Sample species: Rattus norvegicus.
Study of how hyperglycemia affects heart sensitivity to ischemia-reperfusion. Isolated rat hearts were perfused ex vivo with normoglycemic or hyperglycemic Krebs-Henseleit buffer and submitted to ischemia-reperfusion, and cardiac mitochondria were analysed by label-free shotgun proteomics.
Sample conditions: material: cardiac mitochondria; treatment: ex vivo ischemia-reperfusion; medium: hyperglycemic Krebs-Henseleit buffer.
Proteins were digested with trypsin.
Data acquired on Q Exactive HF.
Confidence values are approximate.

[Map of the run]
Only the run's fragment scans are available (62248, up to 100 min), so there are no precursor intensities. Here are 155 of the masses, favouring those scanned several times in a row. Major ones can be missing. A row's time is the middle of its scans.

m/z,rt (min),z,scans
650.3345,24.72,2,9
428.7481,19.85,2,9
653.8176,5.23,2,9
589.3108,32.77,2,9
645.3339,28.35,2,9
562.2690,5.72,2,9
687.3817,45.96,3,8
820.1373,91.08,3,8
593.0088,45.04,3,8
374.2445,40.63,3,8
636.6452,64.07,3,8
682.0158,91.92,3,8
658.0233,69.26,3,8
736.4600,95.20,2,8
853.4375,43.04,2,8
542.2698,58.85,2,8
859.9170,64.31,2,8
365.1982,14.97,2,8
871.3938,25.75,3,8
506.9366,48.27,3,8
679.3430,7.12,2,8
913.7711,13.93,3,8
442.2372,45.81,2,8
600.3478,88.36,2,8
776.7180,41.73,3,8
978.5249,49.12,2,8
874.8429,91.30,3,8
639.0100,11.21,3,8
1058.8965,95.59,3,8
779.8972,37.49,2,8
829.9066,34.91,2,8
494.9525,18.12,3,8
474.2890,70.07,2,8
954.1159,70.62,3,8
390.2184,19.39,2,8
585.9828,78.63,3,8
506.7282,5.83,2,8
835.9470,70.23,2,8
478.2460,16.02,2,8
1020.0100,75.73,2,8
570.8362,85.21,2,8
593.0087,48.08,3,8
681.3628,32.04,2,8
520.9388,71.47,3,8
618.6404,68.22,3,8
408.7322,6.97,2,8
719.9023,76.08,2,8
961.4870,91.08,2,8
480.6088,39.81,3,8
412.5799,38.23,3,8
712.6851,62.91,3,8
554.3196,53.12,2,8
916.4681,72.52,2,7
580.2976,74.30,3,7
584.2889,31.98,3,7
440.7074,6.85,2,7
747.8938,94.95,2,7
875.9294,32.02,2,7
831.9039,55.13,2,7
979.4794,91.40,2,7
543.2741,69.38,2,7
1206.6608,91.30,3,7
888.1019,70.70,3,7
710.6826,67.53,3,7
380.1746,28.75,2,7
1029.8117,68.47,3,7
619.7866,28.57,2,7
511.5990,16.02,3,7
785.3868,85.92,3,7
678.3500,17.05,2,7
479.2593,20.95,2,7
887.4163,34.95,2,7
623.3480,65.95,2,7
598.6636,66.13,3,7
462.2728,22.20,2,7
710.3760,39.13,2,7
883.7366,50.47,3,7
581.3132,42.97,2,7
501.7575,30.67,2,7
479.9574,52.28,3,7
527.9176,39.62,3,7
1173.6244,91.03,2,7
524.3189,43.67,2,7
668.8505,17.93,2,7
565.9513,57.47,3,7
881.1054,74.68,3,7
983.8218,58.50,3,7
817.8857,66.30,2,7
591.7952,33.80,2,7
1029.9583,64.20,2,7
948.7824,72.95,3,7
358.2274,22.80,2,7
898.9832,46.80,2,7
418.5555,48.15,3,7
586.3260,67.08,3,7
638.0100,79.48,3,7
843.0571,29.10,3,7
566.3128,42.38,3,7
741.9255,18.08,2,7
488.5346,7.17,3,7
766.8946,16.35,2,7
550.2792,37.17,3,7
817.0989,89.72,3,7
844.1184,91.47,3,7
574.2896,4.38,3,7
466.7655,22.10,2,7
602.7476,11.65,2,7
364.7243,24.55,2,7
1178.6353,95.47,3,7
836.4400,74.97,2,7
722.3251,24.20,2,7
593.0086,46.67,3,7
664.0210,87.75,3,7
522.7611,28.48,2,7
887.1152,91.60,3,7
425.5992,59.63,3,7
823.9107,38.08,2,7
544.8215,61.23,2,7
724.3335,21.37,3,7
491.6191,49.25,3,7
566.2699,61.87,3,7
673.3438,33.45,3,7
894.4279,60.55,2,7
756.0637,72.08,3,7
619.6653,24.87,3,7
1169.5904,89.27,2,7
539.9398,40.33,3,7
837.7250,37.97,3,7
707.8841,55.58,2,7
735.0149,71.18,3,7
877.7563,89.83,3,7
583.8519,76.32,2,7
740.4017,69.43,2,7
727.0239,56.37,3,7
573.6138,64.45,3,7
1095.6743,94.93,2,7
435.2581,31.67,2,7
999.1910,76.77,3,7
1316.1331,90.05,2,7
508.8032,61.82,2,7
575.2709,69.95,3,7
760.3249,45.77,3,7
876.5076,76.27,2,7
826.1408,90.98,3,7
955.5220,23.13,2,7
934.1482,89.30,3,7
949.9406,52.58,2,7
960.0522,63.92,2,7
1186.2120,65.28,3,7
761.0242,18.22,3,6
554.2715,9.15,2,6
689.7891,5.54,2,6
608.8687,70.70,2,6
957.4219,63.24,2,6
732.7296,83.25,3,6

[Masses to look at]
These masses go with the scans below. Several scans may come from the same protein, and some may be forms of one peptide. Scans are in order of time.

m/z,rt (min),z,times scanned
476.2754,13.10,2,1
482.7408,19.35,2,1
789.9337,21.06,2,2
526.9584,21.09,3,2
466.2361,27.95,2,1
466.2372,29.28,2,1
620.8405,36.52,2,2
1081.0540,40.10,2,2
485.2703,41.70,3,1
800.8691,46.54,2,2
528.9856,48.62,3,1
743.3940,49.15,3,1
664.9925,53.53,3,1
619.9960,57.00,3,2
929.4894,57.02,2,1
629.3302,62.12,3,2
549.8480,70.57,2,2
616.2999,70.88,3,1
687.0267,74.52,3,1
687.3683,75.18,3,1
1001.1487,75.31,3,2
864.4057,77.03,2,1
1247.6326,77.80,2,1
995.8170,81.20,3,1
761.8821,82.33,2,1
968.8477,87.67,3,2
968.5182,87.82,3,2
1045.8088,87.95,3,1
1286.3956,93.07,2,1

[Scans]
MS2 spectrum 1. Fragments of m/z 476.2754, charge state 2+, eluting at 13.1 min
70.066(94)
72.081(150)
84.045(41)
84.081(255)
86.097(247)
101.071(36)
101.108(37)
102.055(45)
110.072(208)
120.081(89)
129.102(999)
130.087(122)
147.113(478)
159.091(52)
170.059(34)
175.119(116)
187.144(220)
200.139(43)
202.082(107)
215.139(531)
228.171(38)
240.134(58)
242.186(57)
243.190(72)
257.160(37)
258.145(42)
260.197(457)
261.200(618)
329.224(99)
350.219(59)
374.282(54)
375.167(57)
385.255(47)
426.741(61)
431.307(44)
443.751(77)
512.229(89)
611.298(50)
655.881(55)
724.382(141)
Fragment annotation: 147.11: y1, 375.17: y2, 512.23: y3, 611.30: y4, 724.38: y5, 426.74: y6(2+), 228.17: b2, 129.10: y1-H2O, 130.09: y1-NH3, 350.22: int(LVH), 72.08: imm. V, 84.08: imm. K-NH3, 86.10: imm. L/I, 101.11: imm. K, 110.07: imm. H
Proposed sequence: VKLVHC(+125.05)K
Estimated probability: 0.99

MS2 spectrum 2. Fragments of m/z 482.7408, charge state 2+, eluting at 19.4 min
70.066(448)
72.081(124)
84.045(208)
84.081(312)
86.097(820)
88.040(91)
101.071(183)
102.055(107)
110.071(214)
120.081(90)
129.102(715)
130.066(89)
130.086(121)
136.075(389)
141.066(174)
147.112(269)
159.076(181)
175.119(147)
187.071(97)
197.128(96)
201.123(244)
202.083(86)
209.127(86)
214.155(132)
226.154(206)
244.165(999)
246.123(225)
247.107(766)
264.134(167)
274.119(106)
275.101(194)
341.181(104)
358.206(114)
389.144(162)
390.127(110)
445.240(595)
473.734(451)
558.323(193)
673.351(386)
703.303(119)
Fragment annotation: 147.11: y1, 244.17: y2, 358.21: y3, 445.24: y4, 558.32: y5, 673.35: y6, 129.10: y1-H2O, 130.09: y1-NH3, 226.15: y2-H2O, 341.18: y3-NH3, 274.12: b2-H2O, 275.10: b2-NH3, 389.14: b3-H2O, 390.13: b3-NH3, 703.30: b6-H2O, 101.07: a1, 264.13: a2, 473.73: precursor-H2O(2+), 201.12: int(IS), 202.08: int(SN), 70.07: imm. P, 84.05: imm. Q-NH3, 84.08: imm. K-NH3, 86.10: imm. L/I, 88.04: imm. D, 136.08: imm. Y
Proposed sequence: QYDISNPK
Estimated probability: 0.99

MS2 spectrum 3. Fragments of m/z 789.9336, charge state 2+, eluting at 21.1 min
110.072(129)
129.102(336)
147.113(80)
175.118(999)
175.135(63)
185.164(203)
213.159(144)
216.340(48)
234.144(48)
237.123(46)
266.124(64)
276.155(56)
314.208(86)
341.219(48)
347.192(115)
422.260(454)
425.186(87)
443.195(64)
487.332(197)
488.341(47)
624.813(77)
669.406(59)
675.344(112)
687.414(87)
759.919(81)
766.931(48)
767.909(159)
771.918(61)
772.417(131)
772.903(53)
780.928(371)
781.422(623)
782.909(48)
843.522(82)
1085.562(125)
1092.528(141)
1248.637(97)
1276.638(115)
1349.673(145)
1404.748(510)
Fragment annotation: 175.12: y1, 487.33: y4, 687.41: y6, 843.52: y7, 422.26: y7(2+), 213.16: b2, 314.21: b3, 1092.53: b10, 1276.64: b12, 1404.75: b13, 669.41: y6-H2O, 1085.56: y10-NH3, 1248.64: y11-NH3, 624.81: y11-NH3(2+), 1349.67: y12-NH3, 675.34: y12-NH3(2+), 185.16: a2, 780.93: precursor-H2O(2+), 781.42: precursor-NH3(2+)
Proposed sequence: LVTYGSDRAEALKR
Estimated probability: 0.99

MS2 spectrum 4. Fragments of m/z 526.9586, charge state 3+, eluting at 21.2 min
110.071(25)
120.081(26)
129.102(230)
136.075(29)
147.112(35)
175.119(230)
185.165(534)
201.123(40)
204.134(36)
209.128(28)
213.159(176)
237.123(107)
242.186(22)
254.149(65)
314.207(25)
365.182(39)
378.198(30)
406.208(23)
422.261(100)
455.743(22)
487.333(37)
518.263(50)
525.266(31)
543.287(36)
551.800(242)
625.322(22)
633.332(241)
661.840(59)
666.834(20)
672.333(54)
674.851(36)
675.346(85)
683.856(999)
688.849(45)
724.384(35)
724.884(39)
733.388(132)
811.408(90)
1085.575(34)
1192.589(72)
Same neutral mass as scan 3, at another charge and at about the same time. Recurring here: scan 3's b2, b3, y1, y4 and y7(2+).
Fragment annotation: 175.12: y1, 487.33: y4, 422.26: y7(2+), 551.80: y10(2+), 633.33: y11(2+), 683.86: y12(2+), 733.39: y13(2+), 213.16: b2, 314.21: b3, 1085.58: y10-NH3, 543.29: y10-NH3(2+), 674.85: y12-H2O(2+), 675.35: y12-NH3(2+), 724.38: y13-H2O(2+), 724.88: y13-NH3(2+), 185.17: a2, 201.12: int(VT), 242.19: int(LK), 136.08: imm. Y
Proposed sequence: LVTYGSDRAEALKR
Estimated probability: 0.99

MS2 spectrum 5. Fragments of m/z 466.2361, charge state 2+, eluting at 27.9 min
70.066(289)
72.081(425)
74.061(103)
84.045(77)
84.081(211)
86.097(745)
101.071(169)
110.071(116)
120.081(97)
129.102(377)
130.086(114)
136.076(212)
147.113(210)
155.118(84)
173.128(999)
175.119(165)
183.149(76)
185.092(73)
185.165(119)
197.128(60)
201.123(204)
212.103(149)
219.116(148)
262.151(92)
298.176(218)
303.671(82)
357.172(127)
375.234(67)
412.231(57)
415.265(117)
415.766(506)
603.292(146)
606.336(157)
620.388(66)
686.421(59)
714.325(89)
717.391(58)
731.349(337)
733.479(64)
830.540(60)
Fragment annotation: 175.12: y1, 262.15: y2, 375.23: y3, 603.29: y4, 731.35: y5, 201.12: b2, 714.33: y5-NH3, 357.17: y5-H2O(2+), 74.06: a1, 173.13: a2, 72.08: imm. V, 84.05: imm. Q-NH3, 86.10: imm. L/I, 101.07: imm. Q
Proposed sequence: TVQC(+125.05)LSR
Estimated probability: 0.99

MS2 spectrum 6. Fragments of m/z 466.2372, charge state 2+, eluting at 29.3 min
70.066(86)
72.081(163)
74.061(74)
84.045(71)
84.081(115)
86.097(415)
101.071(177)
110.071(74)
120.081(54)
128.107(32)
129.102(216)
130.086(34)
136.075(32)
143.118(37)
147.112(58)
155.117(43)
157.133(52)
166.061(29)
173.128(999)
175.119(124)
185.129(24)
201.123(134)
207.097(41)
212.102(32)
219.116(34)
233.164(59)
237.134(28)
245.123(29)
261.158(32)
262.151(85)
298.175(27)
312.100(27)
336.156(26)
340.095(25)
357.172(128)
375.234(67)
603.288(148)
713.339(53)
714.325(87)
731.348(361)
The same precursor as scan 5. Recurring here: scan 5's b2, y1, y2, y3, y4 and y5.
Fragment annotation: 175.12: y1, 262.15: y2, 375.23: y3, 603.29: y4, 731.35: y5, 201.12: b2, 245.12: y2-NH3, 713.34: y5-H2O, 714.33: y5-NH3, 357.17: y5-H2O(2+), 74.06: a1, 173.13: a2, 72.08: imm. V, 84.05: imm. Q-NH3, 86.10: imm. L/I, 101.07: imm. Q
Proposed sequence: TVQC(+125.05)LSR
Estimated probability: 0.99

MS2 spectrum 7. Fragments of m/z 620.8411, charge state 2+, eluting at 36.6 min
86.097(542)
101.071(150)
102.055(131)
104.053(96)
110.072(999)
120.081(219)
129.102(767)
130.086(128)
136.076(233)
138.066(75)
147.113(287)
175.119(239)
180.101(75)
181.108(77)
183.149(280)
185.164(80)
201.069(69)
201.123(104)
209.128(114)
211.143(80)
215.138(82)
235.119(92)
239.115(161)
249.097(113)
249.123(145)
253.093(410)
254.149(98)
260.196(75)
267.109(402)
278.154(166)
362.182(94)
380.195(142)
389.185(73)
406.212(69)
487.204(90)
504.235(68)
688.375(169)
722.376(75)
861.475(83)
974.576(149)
Fragment annotation: 147.11: y1, 278.15: y2, 406.21: y3, 861.48: y7, 974.58: y8, 267.11: b2, 380.20: b3, 722.38: b6, 129.10: y1-H2O, 130.09: y1-NH3, 389.19: y3-NH3, 249.10: b2-H2O, 362.18: b3-H2O, 239.12: a2, 215.14: int(TL), 86.10: imm. L/I, 101.07: imm. Q, 102.06: imm. E, 104.05: imm. M, 110.07: imm. H
Proposed sequence: HEIIQTLQMK
Estimated probability: 0.99

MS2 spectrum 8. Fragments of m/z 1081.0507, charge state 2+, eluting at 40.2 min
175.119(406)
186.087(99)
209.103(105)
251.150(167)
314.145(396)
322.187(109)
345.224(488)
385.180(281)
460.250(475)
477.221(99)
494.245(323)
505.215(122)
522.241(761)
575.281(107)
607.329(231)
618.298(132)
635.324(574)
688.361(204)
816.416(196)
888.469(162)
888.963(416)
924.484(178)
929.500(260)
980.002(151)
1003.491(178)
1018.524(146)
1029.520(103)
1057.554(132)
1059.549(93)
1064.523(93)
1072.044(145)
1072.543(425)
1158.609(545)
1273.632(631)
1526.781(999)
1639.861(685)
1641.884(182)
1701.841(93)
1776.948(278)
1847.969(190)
Fragment annotation: 175.12: y1, 345.22: y3, 460.25: y4, 688.36: y6, 1701.84: b15, 1072.04: precursor-H2O(2+)
Proposed sequence: YENELALRQGVEADIN(+0.98)GLR
Estimated probability: 0.70
Close rivals: YENELALRQGVEAIDN(+0.98)GLR, probability 0.05
The order of two neighbouring residues is in doubt.

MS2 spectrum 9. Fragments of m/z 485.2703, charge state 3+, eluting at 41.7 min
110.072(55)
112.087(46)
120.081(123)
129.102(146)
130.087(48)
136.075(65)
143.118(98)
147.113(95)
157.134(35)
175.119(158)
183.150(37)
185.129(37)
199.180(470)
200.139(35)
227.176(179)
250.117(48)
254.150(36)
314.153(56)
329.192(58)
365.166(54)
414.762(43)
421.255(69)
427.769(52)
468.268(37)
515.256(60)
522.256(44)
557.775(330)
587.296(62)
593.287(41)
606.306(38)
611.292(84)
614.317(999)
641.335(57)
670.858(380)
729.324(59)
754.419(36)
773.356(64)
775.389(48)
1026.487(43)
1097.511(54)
Fragment annotation: 175.12: y1, 587.30: y4, 773.36: y6, 522.26: y8(2+), 557.78: y9(2+), 614.32: y10(2+), 670.86: y11(2+), 227.18: b2, 1026.49: y8-NH3, 1097.51: y9-NH3, 199.18: a2, 157.13: int(IA-CO), 185.13: int(IA), 112.09: imm. R-NH3
Proposed sequence: ILIANRGEIAC(+125.05)R
Estimated probability: 0.99

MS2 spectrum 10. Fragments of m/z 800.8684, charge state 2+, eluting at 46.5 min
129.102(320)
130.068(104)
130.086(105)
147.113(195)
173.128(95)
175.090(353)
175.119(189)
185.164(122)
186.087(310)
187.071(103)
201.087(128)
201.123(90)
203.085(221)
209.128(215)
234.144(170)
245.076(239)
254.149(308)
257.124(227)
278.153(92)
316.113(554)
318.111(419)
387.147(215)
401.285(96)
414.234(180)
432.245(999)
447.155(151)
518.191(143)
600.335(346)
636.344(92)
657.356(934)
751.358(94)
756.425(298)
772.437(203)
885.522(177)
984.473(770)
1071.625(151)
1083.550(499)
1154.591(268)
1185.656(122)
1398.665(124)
Fragment annotation: 147.11: y1, 234.14: y2, 432.25: y4, 600.34: y6, 657.36: y7, 756.43: y8, 984.47: y9, 1083.55: y10, 1154.59: y11, 1398.67: y13, 203.09: b2, 318.11: b3, 447.16: b4, 518.19: b5, 129.10: y1-H2O, 130.09: y1-NH3, 414.23: y4-H2O, 175.09: a2, 187.07: int(AD), 201.09: int(EA), 245.08: int(DE), 254.15: int(VGP), 316.11: int(ADE)
Proposed sequence: MADEAVC(+125.05)VGPAPTSK
Estimated probability: 0.99

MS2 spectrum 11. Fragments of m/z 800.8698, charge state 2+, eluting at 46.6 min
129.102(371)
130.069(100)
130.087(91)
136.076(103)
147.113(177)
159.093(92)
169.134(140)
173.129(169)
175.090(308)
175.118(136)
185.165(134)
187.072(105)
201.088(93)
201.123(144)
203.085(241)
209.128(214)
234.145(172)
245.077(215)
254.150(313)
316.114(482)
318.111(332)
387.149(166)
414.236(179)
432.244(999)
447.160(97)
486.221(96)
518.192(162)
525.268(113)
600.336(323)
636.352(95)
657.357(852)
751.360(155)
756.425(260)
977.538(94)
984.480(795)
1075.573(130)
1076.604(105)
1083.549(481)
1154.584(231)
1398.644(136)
The same precursor as scan 10 and at about the same time. The peaks in common include that scan's y4, y6, y7, y8, y9, y10, y11 and y13.
Fragment annotation: 147.11: y1, 234.15: y2, 432.24: y4, 600.34: y6, 657.36: y7, 756.43: y8, 984.48: y9, 1083.55: y10, 1154.58: y11, 1398.64: y13, 203.09: b2, 318.11: b3, 518.19: b5, 129.10: y1-H2O, 130.09: y1-NH3, 414.24: y4-H2O, 175.09: a2, 187.07: int(AD), 201.09: int(EA), 245.08: int(DE), 254.15: int(VGP), 316.11: int(ADE), 387.15: int(ADEA)
Proposed sequence: MADEAVC(+125.05)VGPAPTSK
Estimated probability: 0.99

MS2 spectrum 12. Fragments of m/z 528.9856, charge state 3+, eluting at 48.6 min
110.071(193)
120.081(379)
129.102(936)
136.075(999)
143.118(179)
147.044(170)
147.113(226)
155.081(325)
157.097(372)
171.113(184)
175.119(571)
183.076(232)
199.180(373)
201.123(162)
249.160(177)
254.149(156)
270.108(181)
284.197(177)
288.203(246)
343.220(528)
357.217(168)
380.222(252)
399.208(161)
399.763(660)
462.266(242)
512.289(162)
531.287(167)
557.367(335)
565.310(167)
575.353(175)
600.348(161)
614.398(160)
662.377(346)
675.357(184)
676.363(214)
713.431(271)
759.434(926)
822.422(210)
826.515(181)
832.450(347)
Fragment annotation: 175.12: y1, 462.27: y4, 575.35: y5, 662.38: y6, 759.43: y7, 380.22: y7(2+), 600.35: b5, 713.43: b6, 357.22: b6(2+), 826.52: b7
Proposed sequence: SRDKLILPSIISSR
Estimated probability: 0.99

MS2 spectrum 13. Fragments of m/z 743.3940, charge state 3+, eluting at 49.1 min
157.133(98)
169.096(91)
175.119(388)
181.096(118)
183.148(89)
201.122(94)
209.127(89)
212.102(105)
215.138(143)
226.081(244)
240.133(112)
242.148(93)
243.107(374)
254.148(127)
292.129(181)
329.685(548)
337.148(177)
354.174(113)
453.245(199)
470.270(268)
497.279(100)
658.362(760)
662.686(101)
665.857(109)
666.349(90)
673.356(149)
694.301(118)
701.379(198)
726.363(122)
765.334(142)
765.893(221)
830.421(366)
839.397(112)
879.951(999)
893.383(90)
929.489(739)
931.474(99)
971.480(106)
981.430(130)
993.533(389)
Fragment annotation: 175.12: y1, 658.36: y5, 329.69: y5(2+), 665.86: y11(2+), 701.38: y12(2+), 765.89: y13(2+), 830.42: y14(2+), 879.95: y15(2+), 929.49: y16(2+), 993.53: y17(2+), 243.11: b2, 470.27: b4, 226.08: b2-NH3, 354.17: b3-NH3, 453.25: b4-NH3, 169.10: int(AP), 201.12: int(SI), 673.36: int(PSIFLD)
Proposed sequence: NQKVVEEAPSIFLDPETRR
Estimated probability: 0.99

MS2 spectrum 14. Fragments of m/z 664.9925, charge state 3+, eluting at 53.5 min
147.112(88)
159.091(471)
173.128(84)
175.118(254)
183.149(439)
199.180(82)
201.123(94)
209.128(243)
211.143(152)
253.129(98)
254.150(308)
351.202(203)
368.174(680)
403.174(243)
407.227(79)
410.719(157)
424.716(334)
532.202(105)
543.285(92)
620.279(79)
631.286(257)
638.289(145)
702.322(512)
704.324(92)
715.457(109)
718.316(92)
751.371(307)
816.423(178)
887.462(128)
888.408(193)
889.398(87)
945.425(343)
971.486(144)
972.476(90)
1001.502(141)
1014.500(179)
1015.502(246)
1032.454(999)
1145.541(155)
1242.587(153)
Fragment annotation: 175.12: y1, 403.17: y2, 631.29: y4, 702.32: y5, 888.41: y6, 945.43: y7, 1032.45: y8, 1145.54: y9, 1242.59: y10, 638.29: b5, 751.37: b6, 424.72: b7(2+), 253.13: b4-H2O(2+), 620.28: b5-H2O, 173.13: int(IS-CO), 183.15: int(IP-CO), 201.12: int(IS), 211.14: int(IP), 159.09: imm. W
Proposed sequence: HKQEDIPISGWAVEC(+125.05)R
Estimated probability: 0.99

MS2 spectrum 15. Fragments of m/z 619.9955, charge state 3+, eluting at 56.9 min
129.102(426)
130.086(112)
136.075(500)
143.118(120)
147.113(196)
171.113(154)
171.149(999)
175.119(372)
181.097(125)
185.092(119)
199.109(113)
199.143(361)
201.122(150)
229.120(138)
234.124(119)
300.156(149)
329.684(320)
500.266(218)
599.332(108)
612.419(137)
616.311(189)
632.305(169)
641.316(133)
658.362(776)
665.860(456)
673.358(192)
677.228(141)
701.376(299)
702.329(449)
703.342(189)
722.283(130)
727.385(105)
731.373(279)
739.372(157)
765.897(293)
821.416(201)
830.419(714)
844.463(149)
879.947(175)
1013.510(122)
Relative to scan 13, the neutral mass is about 370.20 Da lighter. The peaks in common include that scan's y1, y5, y5(2+), y11(2+), y12(2+), y13(2+), y14(2+) and y15(2+).
Fragment annotation: 175.12: y1, 658.36: y5, 329.68: y5(2+), 665.86: y11(2+), 701.38: y12(2+), 765.90: y13(2+), 830.42: y14(2+), 879.95: y15(2+), 199.14: b2, 821.42: y14-H2O(2+), 171.15: a2, 185.09: int(PS), 201.12: int(SI), 229.12: int(VE), 673.36: int(PSIFLD)
Proposed sequence: VVEEAPSIFLDPETRR
Estimated probability: 0.90

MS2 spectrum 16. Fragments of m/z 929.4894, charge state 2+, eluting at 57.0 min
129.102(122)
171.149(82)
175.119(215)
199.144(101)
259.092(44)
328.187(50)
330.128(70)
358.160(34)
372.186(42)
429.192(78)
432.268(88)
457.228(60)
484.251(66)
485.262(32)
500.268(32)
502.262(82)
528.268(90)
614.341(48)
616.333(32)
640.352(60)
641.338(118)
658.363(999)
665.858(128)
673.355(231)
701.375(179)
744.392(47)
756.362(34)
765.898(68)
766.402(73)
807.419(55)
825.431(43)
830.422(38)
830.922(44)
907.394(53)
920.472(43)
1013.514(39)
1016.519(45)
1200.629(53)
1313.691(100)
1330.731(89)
The same neutral mass as scan 15, at another charge and at about the same time. Shared peaks include scan 15's b2, y1, y5, y11(2+), y12(2+), y13(2+) and y14(2+).
Fragment annotation: 175.12: y1, 432.27: y3, 658.36: y5, 665.86: y11(2+), 701.38: y12(2+), 765.90: y13(2+), 830.42: y14(2+), 199.14: b2, 328.19: b3, 457.23: b4, 528.27: b5, 825.43: b8, 1200.63: b11, 640.35: y5-H2O, 641.34: y5-NH3, 756.36: y6-NH3, 1016.52: y8-NH3, 1313.69: y11-NH3, 807.42: b8-H2O, 171.15: a2, 500.27: a5, 920.47: precursor-H2O(2+), 259.09: int(EE), 330.13: int(EEA), 358.16: int(VEE), 484.25: int(PETR), 673.36: int(PSIFLD), 766.40: y13(2+) 13C, 830.92: y14(2+) 13C
Proposed sequence: VVEEAPSIFLDPETRR
Estimated probability: 0.99

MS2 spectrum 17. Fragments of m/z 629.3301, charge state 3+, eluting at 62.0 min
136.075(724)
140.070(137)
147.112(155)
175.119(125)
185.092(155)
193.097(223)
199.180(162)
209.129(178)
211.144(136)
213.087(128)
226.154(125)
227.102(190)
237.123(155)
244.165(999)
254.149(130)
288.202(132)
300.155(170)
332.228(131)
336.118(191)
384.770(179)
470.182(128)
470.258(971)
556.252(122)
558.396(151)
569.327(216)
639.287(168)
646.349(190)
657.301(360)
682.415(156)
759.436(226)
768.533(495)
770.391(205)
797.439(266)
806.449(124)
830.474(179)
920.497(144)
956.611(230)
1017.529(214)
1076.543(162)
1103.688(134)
Fragment annotation: -
Proposed sequence: not identified

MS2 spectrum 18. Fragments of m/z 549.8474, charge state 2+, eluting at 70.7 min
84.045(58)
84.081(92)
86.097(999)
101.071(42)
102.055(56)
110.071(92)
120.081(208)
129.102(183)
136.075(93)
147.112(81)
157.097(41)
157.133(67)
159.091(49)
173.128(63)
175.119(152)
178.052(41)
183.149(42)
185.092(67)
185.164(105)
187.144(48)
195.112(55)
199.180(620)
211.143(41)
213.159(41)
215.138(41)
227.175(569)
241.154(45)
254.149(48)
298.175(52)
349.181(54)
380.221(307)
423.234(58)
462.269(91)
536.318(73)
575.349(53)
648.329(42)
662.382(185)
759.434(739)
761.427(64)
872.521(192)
Compared with scan 12, this peptide measures about 486.25 Da lighter. Shared peaks include scan 12's y1, y4, y5, y6, y7 and y7(2+). Moved by the same mass: scan 12's b6 to 227.18 (b2 here).
Fragment annotation: 175.12: y1, 349.18: y3, 462.27: y4, 575.35: y5, 662.38: y6, 759.43: y7, 380.22: y7(2+), 872.52: y8, 227.18: b2, 199.18: a2, 157.10: int(PS-CO), 183.15: int(LP-CO), 185.09: int(PS), 211.14: int(LP), 298.18: int(LPS), 86.10: imm. L/I
Proposed sequence: LILPSIISSR
Estimated probability: 0.99

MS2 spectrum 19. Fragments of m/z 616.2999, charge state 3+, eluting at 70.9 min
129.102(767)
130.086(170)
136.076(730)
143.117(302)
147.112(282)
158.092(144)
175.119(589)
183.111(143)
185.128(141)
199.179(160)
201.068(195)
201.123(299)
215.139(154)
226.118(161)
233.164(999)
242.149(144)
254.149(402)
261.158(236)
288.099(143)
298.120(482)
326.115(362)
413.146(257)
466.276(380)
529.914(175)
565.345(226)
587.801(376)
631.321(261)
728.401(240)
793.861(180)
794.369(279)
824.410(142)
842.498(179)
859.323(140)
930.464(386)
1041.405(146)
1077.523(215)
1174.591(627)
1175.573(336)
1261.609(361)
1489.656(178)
Fragment annotation: 175.12: y1, 466.28: y3, 565.35: y4, 728.40: y5, 930.46: y7, 1077.52: y8, 1174.59: y9, 587.80: y9(2+), 1261.61: y10, 631.32: y10(2+), 1489.66: y11, 793.86: y12(2+), 261.16: b2, 158.09: y1-NH3, 233.16: a2, 298.12: int(PC(+125.05)-CO), 326.12: int(PC(+125.05)), 413.15: int(PC(+125.05)S), 136.08: imm. Y, 794.37: y12(2+) 13C
Proposed sequence: FIPC(+125.05)SPFSDYVYKR
Estimated probability: 0.99

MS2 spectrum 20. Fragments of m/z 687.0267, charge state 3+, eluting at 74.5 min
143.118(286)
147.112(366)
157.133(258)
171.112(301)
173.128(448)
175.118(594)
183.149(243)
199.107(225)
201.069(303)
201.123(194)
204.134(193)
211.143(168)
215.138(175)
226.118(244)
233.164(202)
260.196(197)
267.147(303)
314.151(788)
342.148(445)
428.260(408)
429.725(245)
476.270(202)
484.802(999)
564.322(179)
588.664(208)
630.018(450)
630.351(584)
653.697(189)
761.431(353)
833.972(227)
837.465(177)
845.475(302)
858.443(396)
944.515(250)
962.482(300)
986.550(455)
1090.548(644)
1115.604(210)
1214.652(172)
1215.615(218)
Fragment annotation: 147.11: y1, 260.20: y2, 476.27: y4, 761.43: y7, 986.55: y9, 1115.60: y10, 1214.65: y11, 342.15: b2, 314.15: a2
Proposed sequence: LC(+125.05)FLDKVEPQATISEIK
Estimated probability: 0.90

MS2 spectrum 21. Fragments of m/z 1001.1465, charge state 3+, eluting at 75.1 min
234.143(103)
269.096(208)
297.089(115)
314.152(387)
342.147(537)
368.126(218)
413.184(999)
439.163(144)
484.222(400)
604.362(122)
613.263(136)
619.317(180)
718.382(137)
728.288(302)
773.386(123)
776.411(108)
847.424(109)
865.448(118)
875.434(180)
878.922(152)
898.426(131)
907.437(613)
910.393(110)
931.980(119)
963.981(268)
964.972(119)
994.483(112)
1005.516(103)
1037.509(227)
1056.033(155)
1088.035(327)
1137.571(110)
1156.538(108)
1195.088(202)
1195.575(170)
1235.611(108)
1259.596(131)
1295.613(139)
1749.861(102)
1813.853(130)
Fragment annotation: 234.14: y2, 604.36: y5, 776.41: y7, 994.48: y9, 1235.61: y11, 878.92: y16(2+), 1813.85: y17, 907.44: y17(2+), 963.98: y18(2+), 1037.51: y19(2+), 1088.04: y20(2+), 1137.57: y21(2+), 1195.09: y22(2+), 1259.60: y23(2+), 342.15: b2, 413.18: b3, 484.22: b4, 613.26: b5, 728.29: b6, 1749.86: y17-CH4SO, 875.43: y17-CH4SO(2+), 898.43: y17-H2O(2+), 931.98: y18-CH4SO(2+), 1005.52: y19-CH4SO(2+), 1056.03: y20-CH4SO(2+), 910.39: b8-H2O, 314.15: a2
Proposed sequence: C(+125.05)LAAEDVTFIGPDTHAIQAM(+15.99)GDKIESK
Estimated probability: 0.99

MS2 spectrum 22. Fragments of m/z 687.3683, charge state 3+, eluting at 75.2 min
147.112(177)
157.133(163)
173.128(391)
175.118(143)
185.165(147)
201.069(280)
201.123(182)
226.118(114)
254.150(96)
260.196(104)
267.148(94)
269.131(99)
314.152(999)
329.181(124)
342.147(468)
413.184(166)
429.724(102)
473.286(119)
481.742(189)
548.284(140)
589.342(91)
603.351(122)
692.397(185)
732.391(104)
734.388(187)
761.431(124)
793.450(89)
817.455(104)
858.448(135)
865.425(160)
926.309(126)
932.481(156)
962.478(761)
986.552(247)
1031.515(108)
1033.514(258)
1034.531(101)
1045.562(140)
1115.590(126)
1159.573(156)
Fragment annotation: 147.11: y1, 260.20: y2, 761.43: y7, 986.55: y9, 1115.59: y10, 342.15: b2, 314.15: a2
Proposed sequence: LC(+125.05)FLDKVEPQATISEIK isolated at M+1
Estimated probability: 0.90

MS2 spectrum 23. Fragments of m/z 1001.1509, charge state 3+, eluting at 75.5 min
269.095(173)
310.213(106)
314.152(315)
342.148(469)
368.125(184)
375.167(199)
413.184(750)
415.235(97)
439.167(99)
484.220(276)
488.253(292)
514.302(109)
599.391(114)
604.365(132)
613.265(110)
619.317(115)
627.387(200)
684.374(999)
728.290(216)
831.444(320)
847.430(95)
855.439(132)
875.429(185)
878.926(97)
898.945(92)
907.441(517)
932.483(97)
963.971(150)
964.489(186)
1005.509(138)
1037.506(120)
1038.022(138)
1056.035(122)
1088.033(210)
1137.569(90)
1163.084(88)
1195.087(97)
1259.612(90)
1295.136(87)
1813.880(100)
The same precursor as scan 21 and at about the same time. The peaks in common include scan 21's y17, y17(2+), y18(2+), y19(2+), y20(2+), y21(2+), y22(2+) and y23(2+).
Fragment annotation: 604.37: y5, 878.93: y16(2+), 1813.88: y17, 907.44: y17(2+), 963.97: y18(2+), 1037.51: y19(2+), 1088.03: y20(2+), 1137.57: y21(2+), 1195.09: y22(2+), 1259.61: y23(2+), 1295.14: y24(2+), 342.15: b2, 413.18: b3, 484.22: b4, 613.27: b5, 728.29: b6, 1005.51: y19-CH4SO(2+), 1056.04: y20-CH4SO(2+), 1163.08: y22-CH4SO(2+), 314.15: a2, 415.24: int(FIGP)
Proposed sequence: C(+125.05)LAAEDVTFIGPDTHAIQAM(+15.99)GDKIESK
Estimated probability: 0.90

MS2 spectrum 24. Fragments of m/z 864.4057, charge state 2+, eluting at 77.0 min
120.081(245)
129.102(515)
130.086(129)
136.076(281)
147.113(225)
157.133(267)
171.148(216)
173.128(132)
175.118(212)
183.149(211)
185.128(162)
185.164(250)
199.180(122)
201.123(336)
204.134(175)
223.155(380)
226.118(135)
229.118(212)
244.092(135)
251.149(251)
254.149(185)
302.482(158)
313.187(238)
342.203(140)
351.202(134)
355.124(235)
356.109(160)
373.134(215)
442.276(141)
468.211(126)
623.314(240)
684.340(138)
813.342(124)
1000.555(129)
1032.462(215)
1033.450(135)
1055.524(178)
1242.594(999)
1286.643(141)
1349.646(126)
Against scan 14, the neutral mass is about 265.16 Da lighter. The peaks in common include scan 14's y1, y8 and y10. Shifted by that mass: that scan's b5 to 373.13 (b3 here).
Fragment annotation: 175.12: y1, 1032.46: y8, 1242.59: y10, 373.13: b3, 355.12: b3-H2O, 356.11: b3-NH3, 468.21: b4-H2O
Proposed sequence: QEDIPISGWAVEC(+125.05)R
Estimated probability: 0.90

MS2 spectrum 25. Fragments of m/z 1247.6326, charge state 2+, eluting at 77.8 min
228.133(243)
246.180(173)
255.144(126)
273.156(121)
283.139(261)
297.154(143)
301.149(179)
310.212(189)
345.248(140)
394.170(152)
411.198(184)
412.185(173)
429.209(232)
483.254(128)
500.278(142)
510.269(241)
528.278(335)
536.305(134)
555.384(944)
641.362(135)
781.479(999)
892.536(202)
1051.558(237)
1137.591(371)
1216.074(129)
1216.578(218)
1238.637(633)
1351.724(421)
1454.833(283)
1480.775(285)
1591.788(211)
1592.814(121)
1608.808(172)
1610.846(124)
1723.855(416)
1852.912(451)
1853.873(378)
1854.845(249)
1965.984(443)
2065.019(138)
Fragment annotation: 246.18: y2, 345.25: y3, 555.38: y5, 781.48: y7, 1137.59: y9, 1238.64: y10, 1351.72: y11, 1480.78: y12, 1608.81: y13, 1723.86: y14, 1852.91: y15, 1965.98: y16, 2065.02: y17, 301.15: b4, 429.21: b5, 528.28: b6, 641.36: b7, 1591.79: y13-NH3, 283.14: b4-H2O, 411.20: b5-H2O, 412.19: b5-NH3, 510.27: b6-H2O, 273.16: a4, 500.28: a6, 228.13: int(VQ), 310.21: int(PLV), 536.31: int(PEPLV)
Proposed sequence: GGSVQVLEDQELTC(+125.05)QPEPLVVK isolated at M+1
Estimated probability: 0.99

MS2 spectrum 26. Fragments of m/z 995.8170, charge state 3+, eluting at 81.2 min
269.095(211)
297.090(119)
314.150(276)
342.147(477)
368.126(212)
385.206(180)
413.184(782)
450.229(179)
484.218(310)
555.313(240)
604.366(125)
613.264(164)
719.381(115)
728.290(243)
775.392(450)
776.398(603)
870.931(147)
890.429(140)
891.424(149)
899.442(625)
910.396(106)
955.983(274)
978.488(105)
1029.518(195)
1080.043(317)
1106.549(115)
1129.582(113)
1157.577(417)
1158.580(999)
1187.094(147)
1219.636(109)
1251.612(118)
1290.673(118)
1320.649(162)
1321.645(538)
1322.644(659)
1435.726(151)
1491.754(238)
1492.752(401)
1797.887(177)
Relative to scan 21, this peptide measures about 15.99 Da lighter. Shared peaks include that scan's b2, b3, b4, b5, b6 and y5. Shifted by that mass, divided by the ion's charge: that scan's y9 to 978.49, y11 to 1219.64, y16(2+) to 870.93, y17 to 1797.89, y17(2+) to 899.44.
Fragment annotation: 604.37: y5, 978.49: y9, 1106.55: y10, 1219.64: y11, 1290.67: y12, 870.93: y16(2+), 1797.89: y17, 899.44: y17(2+), 955.98: y18(2+), 1029.52: y19(2+), 1080.04: y20(2+), 1129.58: y21(2+), 1187.09: y22(2+), 1251.61: y23(2+), 1322.64: y25(2+), 342.15: b2, 413.18: b3, 484.22: b4, 613.26: b5, 728.29: b6, 890.43: y8-NH3, 910.40: b8-H2O, 314.15: a2, 891.42: y8-NH3 13C
Proposed sequence: C(+125.05)LAAEDVTFIGPDTHAIQAMGDKIESK
Estimated probability: 0.99
Likely also present: AIAELGIYPAVDPLDSTSR/2 at m/z 994.52, with 385.21: b4, 450.23: y4, 555.31: b6, 775.39: y7, 1157.58: y11, 1320.65: y12

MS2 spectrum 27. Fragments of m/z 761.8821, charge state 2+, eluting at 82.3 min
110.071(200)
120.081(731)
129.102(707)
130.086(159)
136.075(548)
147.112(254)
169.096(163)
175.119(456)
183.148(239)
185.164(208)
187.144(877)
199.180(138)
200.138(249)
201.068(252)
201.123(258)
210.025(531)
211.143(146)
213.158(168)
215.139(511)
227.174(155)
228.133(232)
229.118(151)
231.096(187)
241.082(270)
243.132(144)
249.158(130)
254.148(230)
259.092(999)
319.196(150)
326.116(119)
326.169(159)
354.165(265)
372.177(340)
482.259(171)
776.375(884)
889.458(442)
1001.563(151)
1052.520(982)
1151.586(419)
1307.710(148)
Fragment annotation: 175.12: y1, 776.38: y5, 889.46: y6, 1052.52: y7, 1151.59: y8, 259.09: b2, 372.18: b3, 241.08: b2-H2O, 354.17: b3-H2O, 231.10: a2, 183.15: int(LP-CO), 185.16: int(IV-CO), 211.14: int(LP), 213.16: int(IV), 215.14: int(EI-CO), 243.13: int(EI), 326.12: int(PC(+125.05)), 136.08: imm. Y
Proposed sequence: EEIVYLPC(+125.05)IYR
Estimated probability: 0.99

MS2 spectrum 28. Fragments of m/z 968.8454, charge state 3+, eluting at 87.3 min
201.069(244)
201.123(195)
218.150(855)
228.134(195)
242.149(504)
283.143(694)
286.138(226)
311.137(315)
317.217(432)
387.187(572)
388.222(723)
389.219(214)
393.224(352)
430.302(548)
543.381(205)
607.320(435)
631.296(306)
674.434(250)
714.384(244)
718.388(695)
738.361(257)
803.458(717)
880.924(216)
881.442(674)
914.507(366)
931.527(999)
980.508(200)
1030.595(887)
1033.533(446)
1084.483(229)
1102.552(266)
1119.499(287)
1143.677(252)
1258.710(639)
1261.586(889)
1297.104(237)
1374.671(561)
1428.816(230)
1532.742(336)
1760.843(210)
Fragment annotation: 218.15: y2, 317.22: y3, 430.30: y4, 543.38: y5, 674.43: y6, 931.53: y8, 1030.60: y9, 1143.68: y10, 1258.71: y11, 1428.82: y13, 242.15: b2, 607.32: b5, 1033.53: b9, 1261.59: b10, 631.30: b10(2+), 1374.67: b11, 738.36: b12(2+), 1532.74: b13, 1760.84: b15, 880.92: b15(2+), 201.12: y2-NH3, 914.51: y8-NH3, 228.13: int(QV), 286.14: int(GLD), 387.19: int(TGLD)
Proposed sequence: LQVEHPVTEC(+125.05)ITGLDLVQEMILVAK isolated at M+1
Estimated probability: 0.99

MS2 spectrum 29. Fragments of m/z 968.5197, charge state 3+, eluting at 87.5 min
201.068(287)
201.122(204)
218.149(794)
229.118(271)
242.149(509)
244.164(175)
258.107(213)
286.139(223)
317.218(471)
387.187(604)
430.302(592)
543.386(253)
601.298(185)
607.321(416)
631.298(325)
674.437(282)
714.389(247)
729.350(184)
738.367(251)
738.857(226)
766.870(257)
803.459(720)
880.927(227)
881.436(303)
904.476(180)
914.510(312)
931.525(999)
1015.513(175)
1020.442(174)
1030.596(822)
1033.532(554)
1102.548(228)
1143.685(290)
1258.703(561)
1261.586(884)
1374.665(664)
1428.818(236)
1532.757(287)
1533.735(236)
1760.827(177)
Fragment annotation: 218.15: y2, 317.22: y3, 430.30: y4, 543.39: y5, 803.46: y7, 931.53: y8, 1030.60: y9, 1143.69: y10, 1258.70: y11, 1428.82: y13, 242.15: b2, 607.32: b5, 904.48: b8, 1033.53: b9, 1261.59: b10, 631.30: b10(2+), 1374.67: b11, 738.37: b12(2+), 1532.76: b13, 766.87: b13(2+), 1760.83: b15, 880.93: b15(2+), 201.12: y2-NH3, 914.51: y8-NH3, 1015.51: b9-H2O, 729.35: b12-H2O(2+), 229.12: int(VE), 258.11: int(QE), 286.14: int(GLD), 387.19: int(TGLD), 881.44: b15(2+) 13C
Proposed sequence: LQVEHPVTEC(+125.05)ITGLDLVQEMILVAK
Estimated probability: 0.90

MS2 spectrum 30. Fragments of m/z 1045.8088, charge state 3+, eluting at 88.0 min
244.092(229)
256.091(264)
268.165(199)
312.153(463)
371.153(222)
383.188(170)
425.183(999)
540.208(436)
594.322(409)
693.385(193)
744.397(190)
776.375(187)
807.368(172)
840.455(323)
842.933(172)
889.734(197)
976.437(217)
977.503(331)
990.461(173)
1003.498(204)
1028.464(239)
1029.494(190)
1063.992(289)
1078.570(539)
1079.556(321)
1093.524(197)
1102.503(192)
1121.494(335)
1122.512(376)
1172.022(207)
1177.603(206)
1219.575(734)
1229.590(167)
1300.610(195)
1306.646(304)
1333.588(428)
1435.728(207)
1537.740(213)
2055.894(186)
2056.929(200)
Fragment annotation: 594.32: y5, 693.39: y6, 840.46: y7, 977.50: y8, 1078.57: y9, 1306.65: y11, 1435.73: y12, 2055.89: y17, 1028.46: y17(2+), 1063.99: y18(2+), 1121.49: y19(2+), 1219.58: y21(2+), 1333.59: y22(2+), 371.15: b4, 976.44: y16-NH3(2+), 256.09: b3-H2O, 268.17: int(APV), 312.15: int(PVD), 383.19: int(PVDA), 425.18: int(PVC(+125.05)), 540.21: int(C(+125.05)PVD)
Proposed sequence: DSAPVC(+125.05)PVDASGC(+125.05)FTEEVTHFVGQYVK
Estimated probability: 0.90

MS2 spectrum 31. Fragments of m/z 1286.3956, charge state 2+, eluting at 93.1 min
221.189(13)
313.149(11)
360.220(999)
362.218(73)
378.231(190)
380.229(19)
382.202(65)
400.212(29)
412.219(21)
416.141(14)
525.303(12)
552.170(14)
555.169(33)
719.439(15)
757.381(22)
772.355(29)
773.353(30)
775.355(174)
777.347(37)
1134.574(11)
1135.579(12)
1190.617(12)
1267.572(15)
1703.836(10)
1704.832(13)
Fragment annotation: -
Proposed sequence: unassigned

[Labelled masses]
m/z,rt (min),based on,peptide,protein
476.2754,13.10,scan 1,VKLVHC(+125.05)K,Pcca
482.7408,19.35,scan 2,QYDISNPK,Selenbp1
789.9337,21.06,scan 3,LVTYGSDRAEALKR,Pcca
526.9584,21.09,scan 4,LVTYGSDRAEALKR,Pcca
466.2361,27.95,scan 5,TVQC(+125.05)LSR,a variant or close relative of Pcca
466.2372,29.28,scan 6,TVQC(+125.05)LSR,a variant or close relative of Pcca
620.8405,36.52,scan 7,HEIIQTLQMK,Selenbp1
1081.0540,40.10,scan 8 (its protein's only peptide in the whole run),YENELALRQGVEADIN(+0.98)GLR (uncertain),"Krt15 (or a close relative), a contaminant, if the peptide is right (rests on one peptide)"
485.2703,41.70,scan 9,ILIANRGEIAC(+125.05)R,Pcca
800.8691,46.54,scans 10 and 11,MADEAVC(+125.05)VGPAPTSK,Pcca
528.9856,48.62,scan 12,SRDKLILPSIISSR,Selenbp1
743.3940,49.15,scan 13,NQKVVEEAPSIFLDPETRR,Pcca
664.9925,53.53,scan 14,HKQEDIPISGWAVEC(+125.05)R,Pcca
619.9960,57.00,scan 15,VVEEAPSIFLDPETRR,Pcca
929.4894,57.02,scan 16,VVEEAPSIFLDPETRR,Pcca
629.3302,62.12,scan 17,unassigned,-
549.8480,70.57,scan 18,LILPSIISSR,Selenbp1
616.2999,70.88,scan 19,FIPC(+125.05)SPFSDYVYKR,Dpysl3
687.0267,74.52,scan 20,LC(+125.05)FLDKVEPQATISEIK,Tecr
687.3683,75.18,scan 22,LC(+125.05)FLDKVEPQATISEIK isolated at M+1,Tecr
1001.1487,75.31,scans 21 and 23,C(+125.05)LAAEDVTFIGPDTHAIQAM(+15.99)GDKIESK,Pcca
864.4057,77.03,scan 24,QEDIPISGWAVEC(+125.05)R,Pcca
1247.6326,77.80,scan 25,GGSVQVLEDQELTC(+125.05)QPEPLVVK isolated at M+1,Selenbp1
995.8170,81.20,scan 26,C(+125.05)LAAEDVTFIGPDTHAIQAMGDKIESK,Pcca
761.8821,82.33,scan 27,EEIVYLPC(+125.05)IYR,Selenbp1
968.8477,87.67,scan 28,LQVEHPVTEC(+125.05)ITGLDLVQEMILVAK isolated at M+1,Pcca
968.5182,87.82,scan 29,LQVEHPVTEC(+125.05)ITGLDLVQEMILVAK,Pcca
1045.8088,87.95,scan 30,DSAPVC(+125.05)PVDASGC(+125.05)FTEEVTHFVGQYVK,Iars1
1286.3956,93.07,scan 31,unassigned,-

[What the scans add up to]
- Scans 1, 3, 4, 5, 6, 9, 10, 11, 13, 14, 15, 16, 21, 23, 24, 26, 28 and 29: 11 peptides of Propionyl-CoA carboxylase alpha chain, mitochondrial (Pcca, P14882) or of its close relatives.
- Scans 2, 7, 12, 18, 25 and 27: 6 peptides of Methanethiol oxidase (Selenbp1, Q8VIF7). These scans cover residues 24-34, 90-103, 236-245, 334-341 and 358-379 of its 472 residues.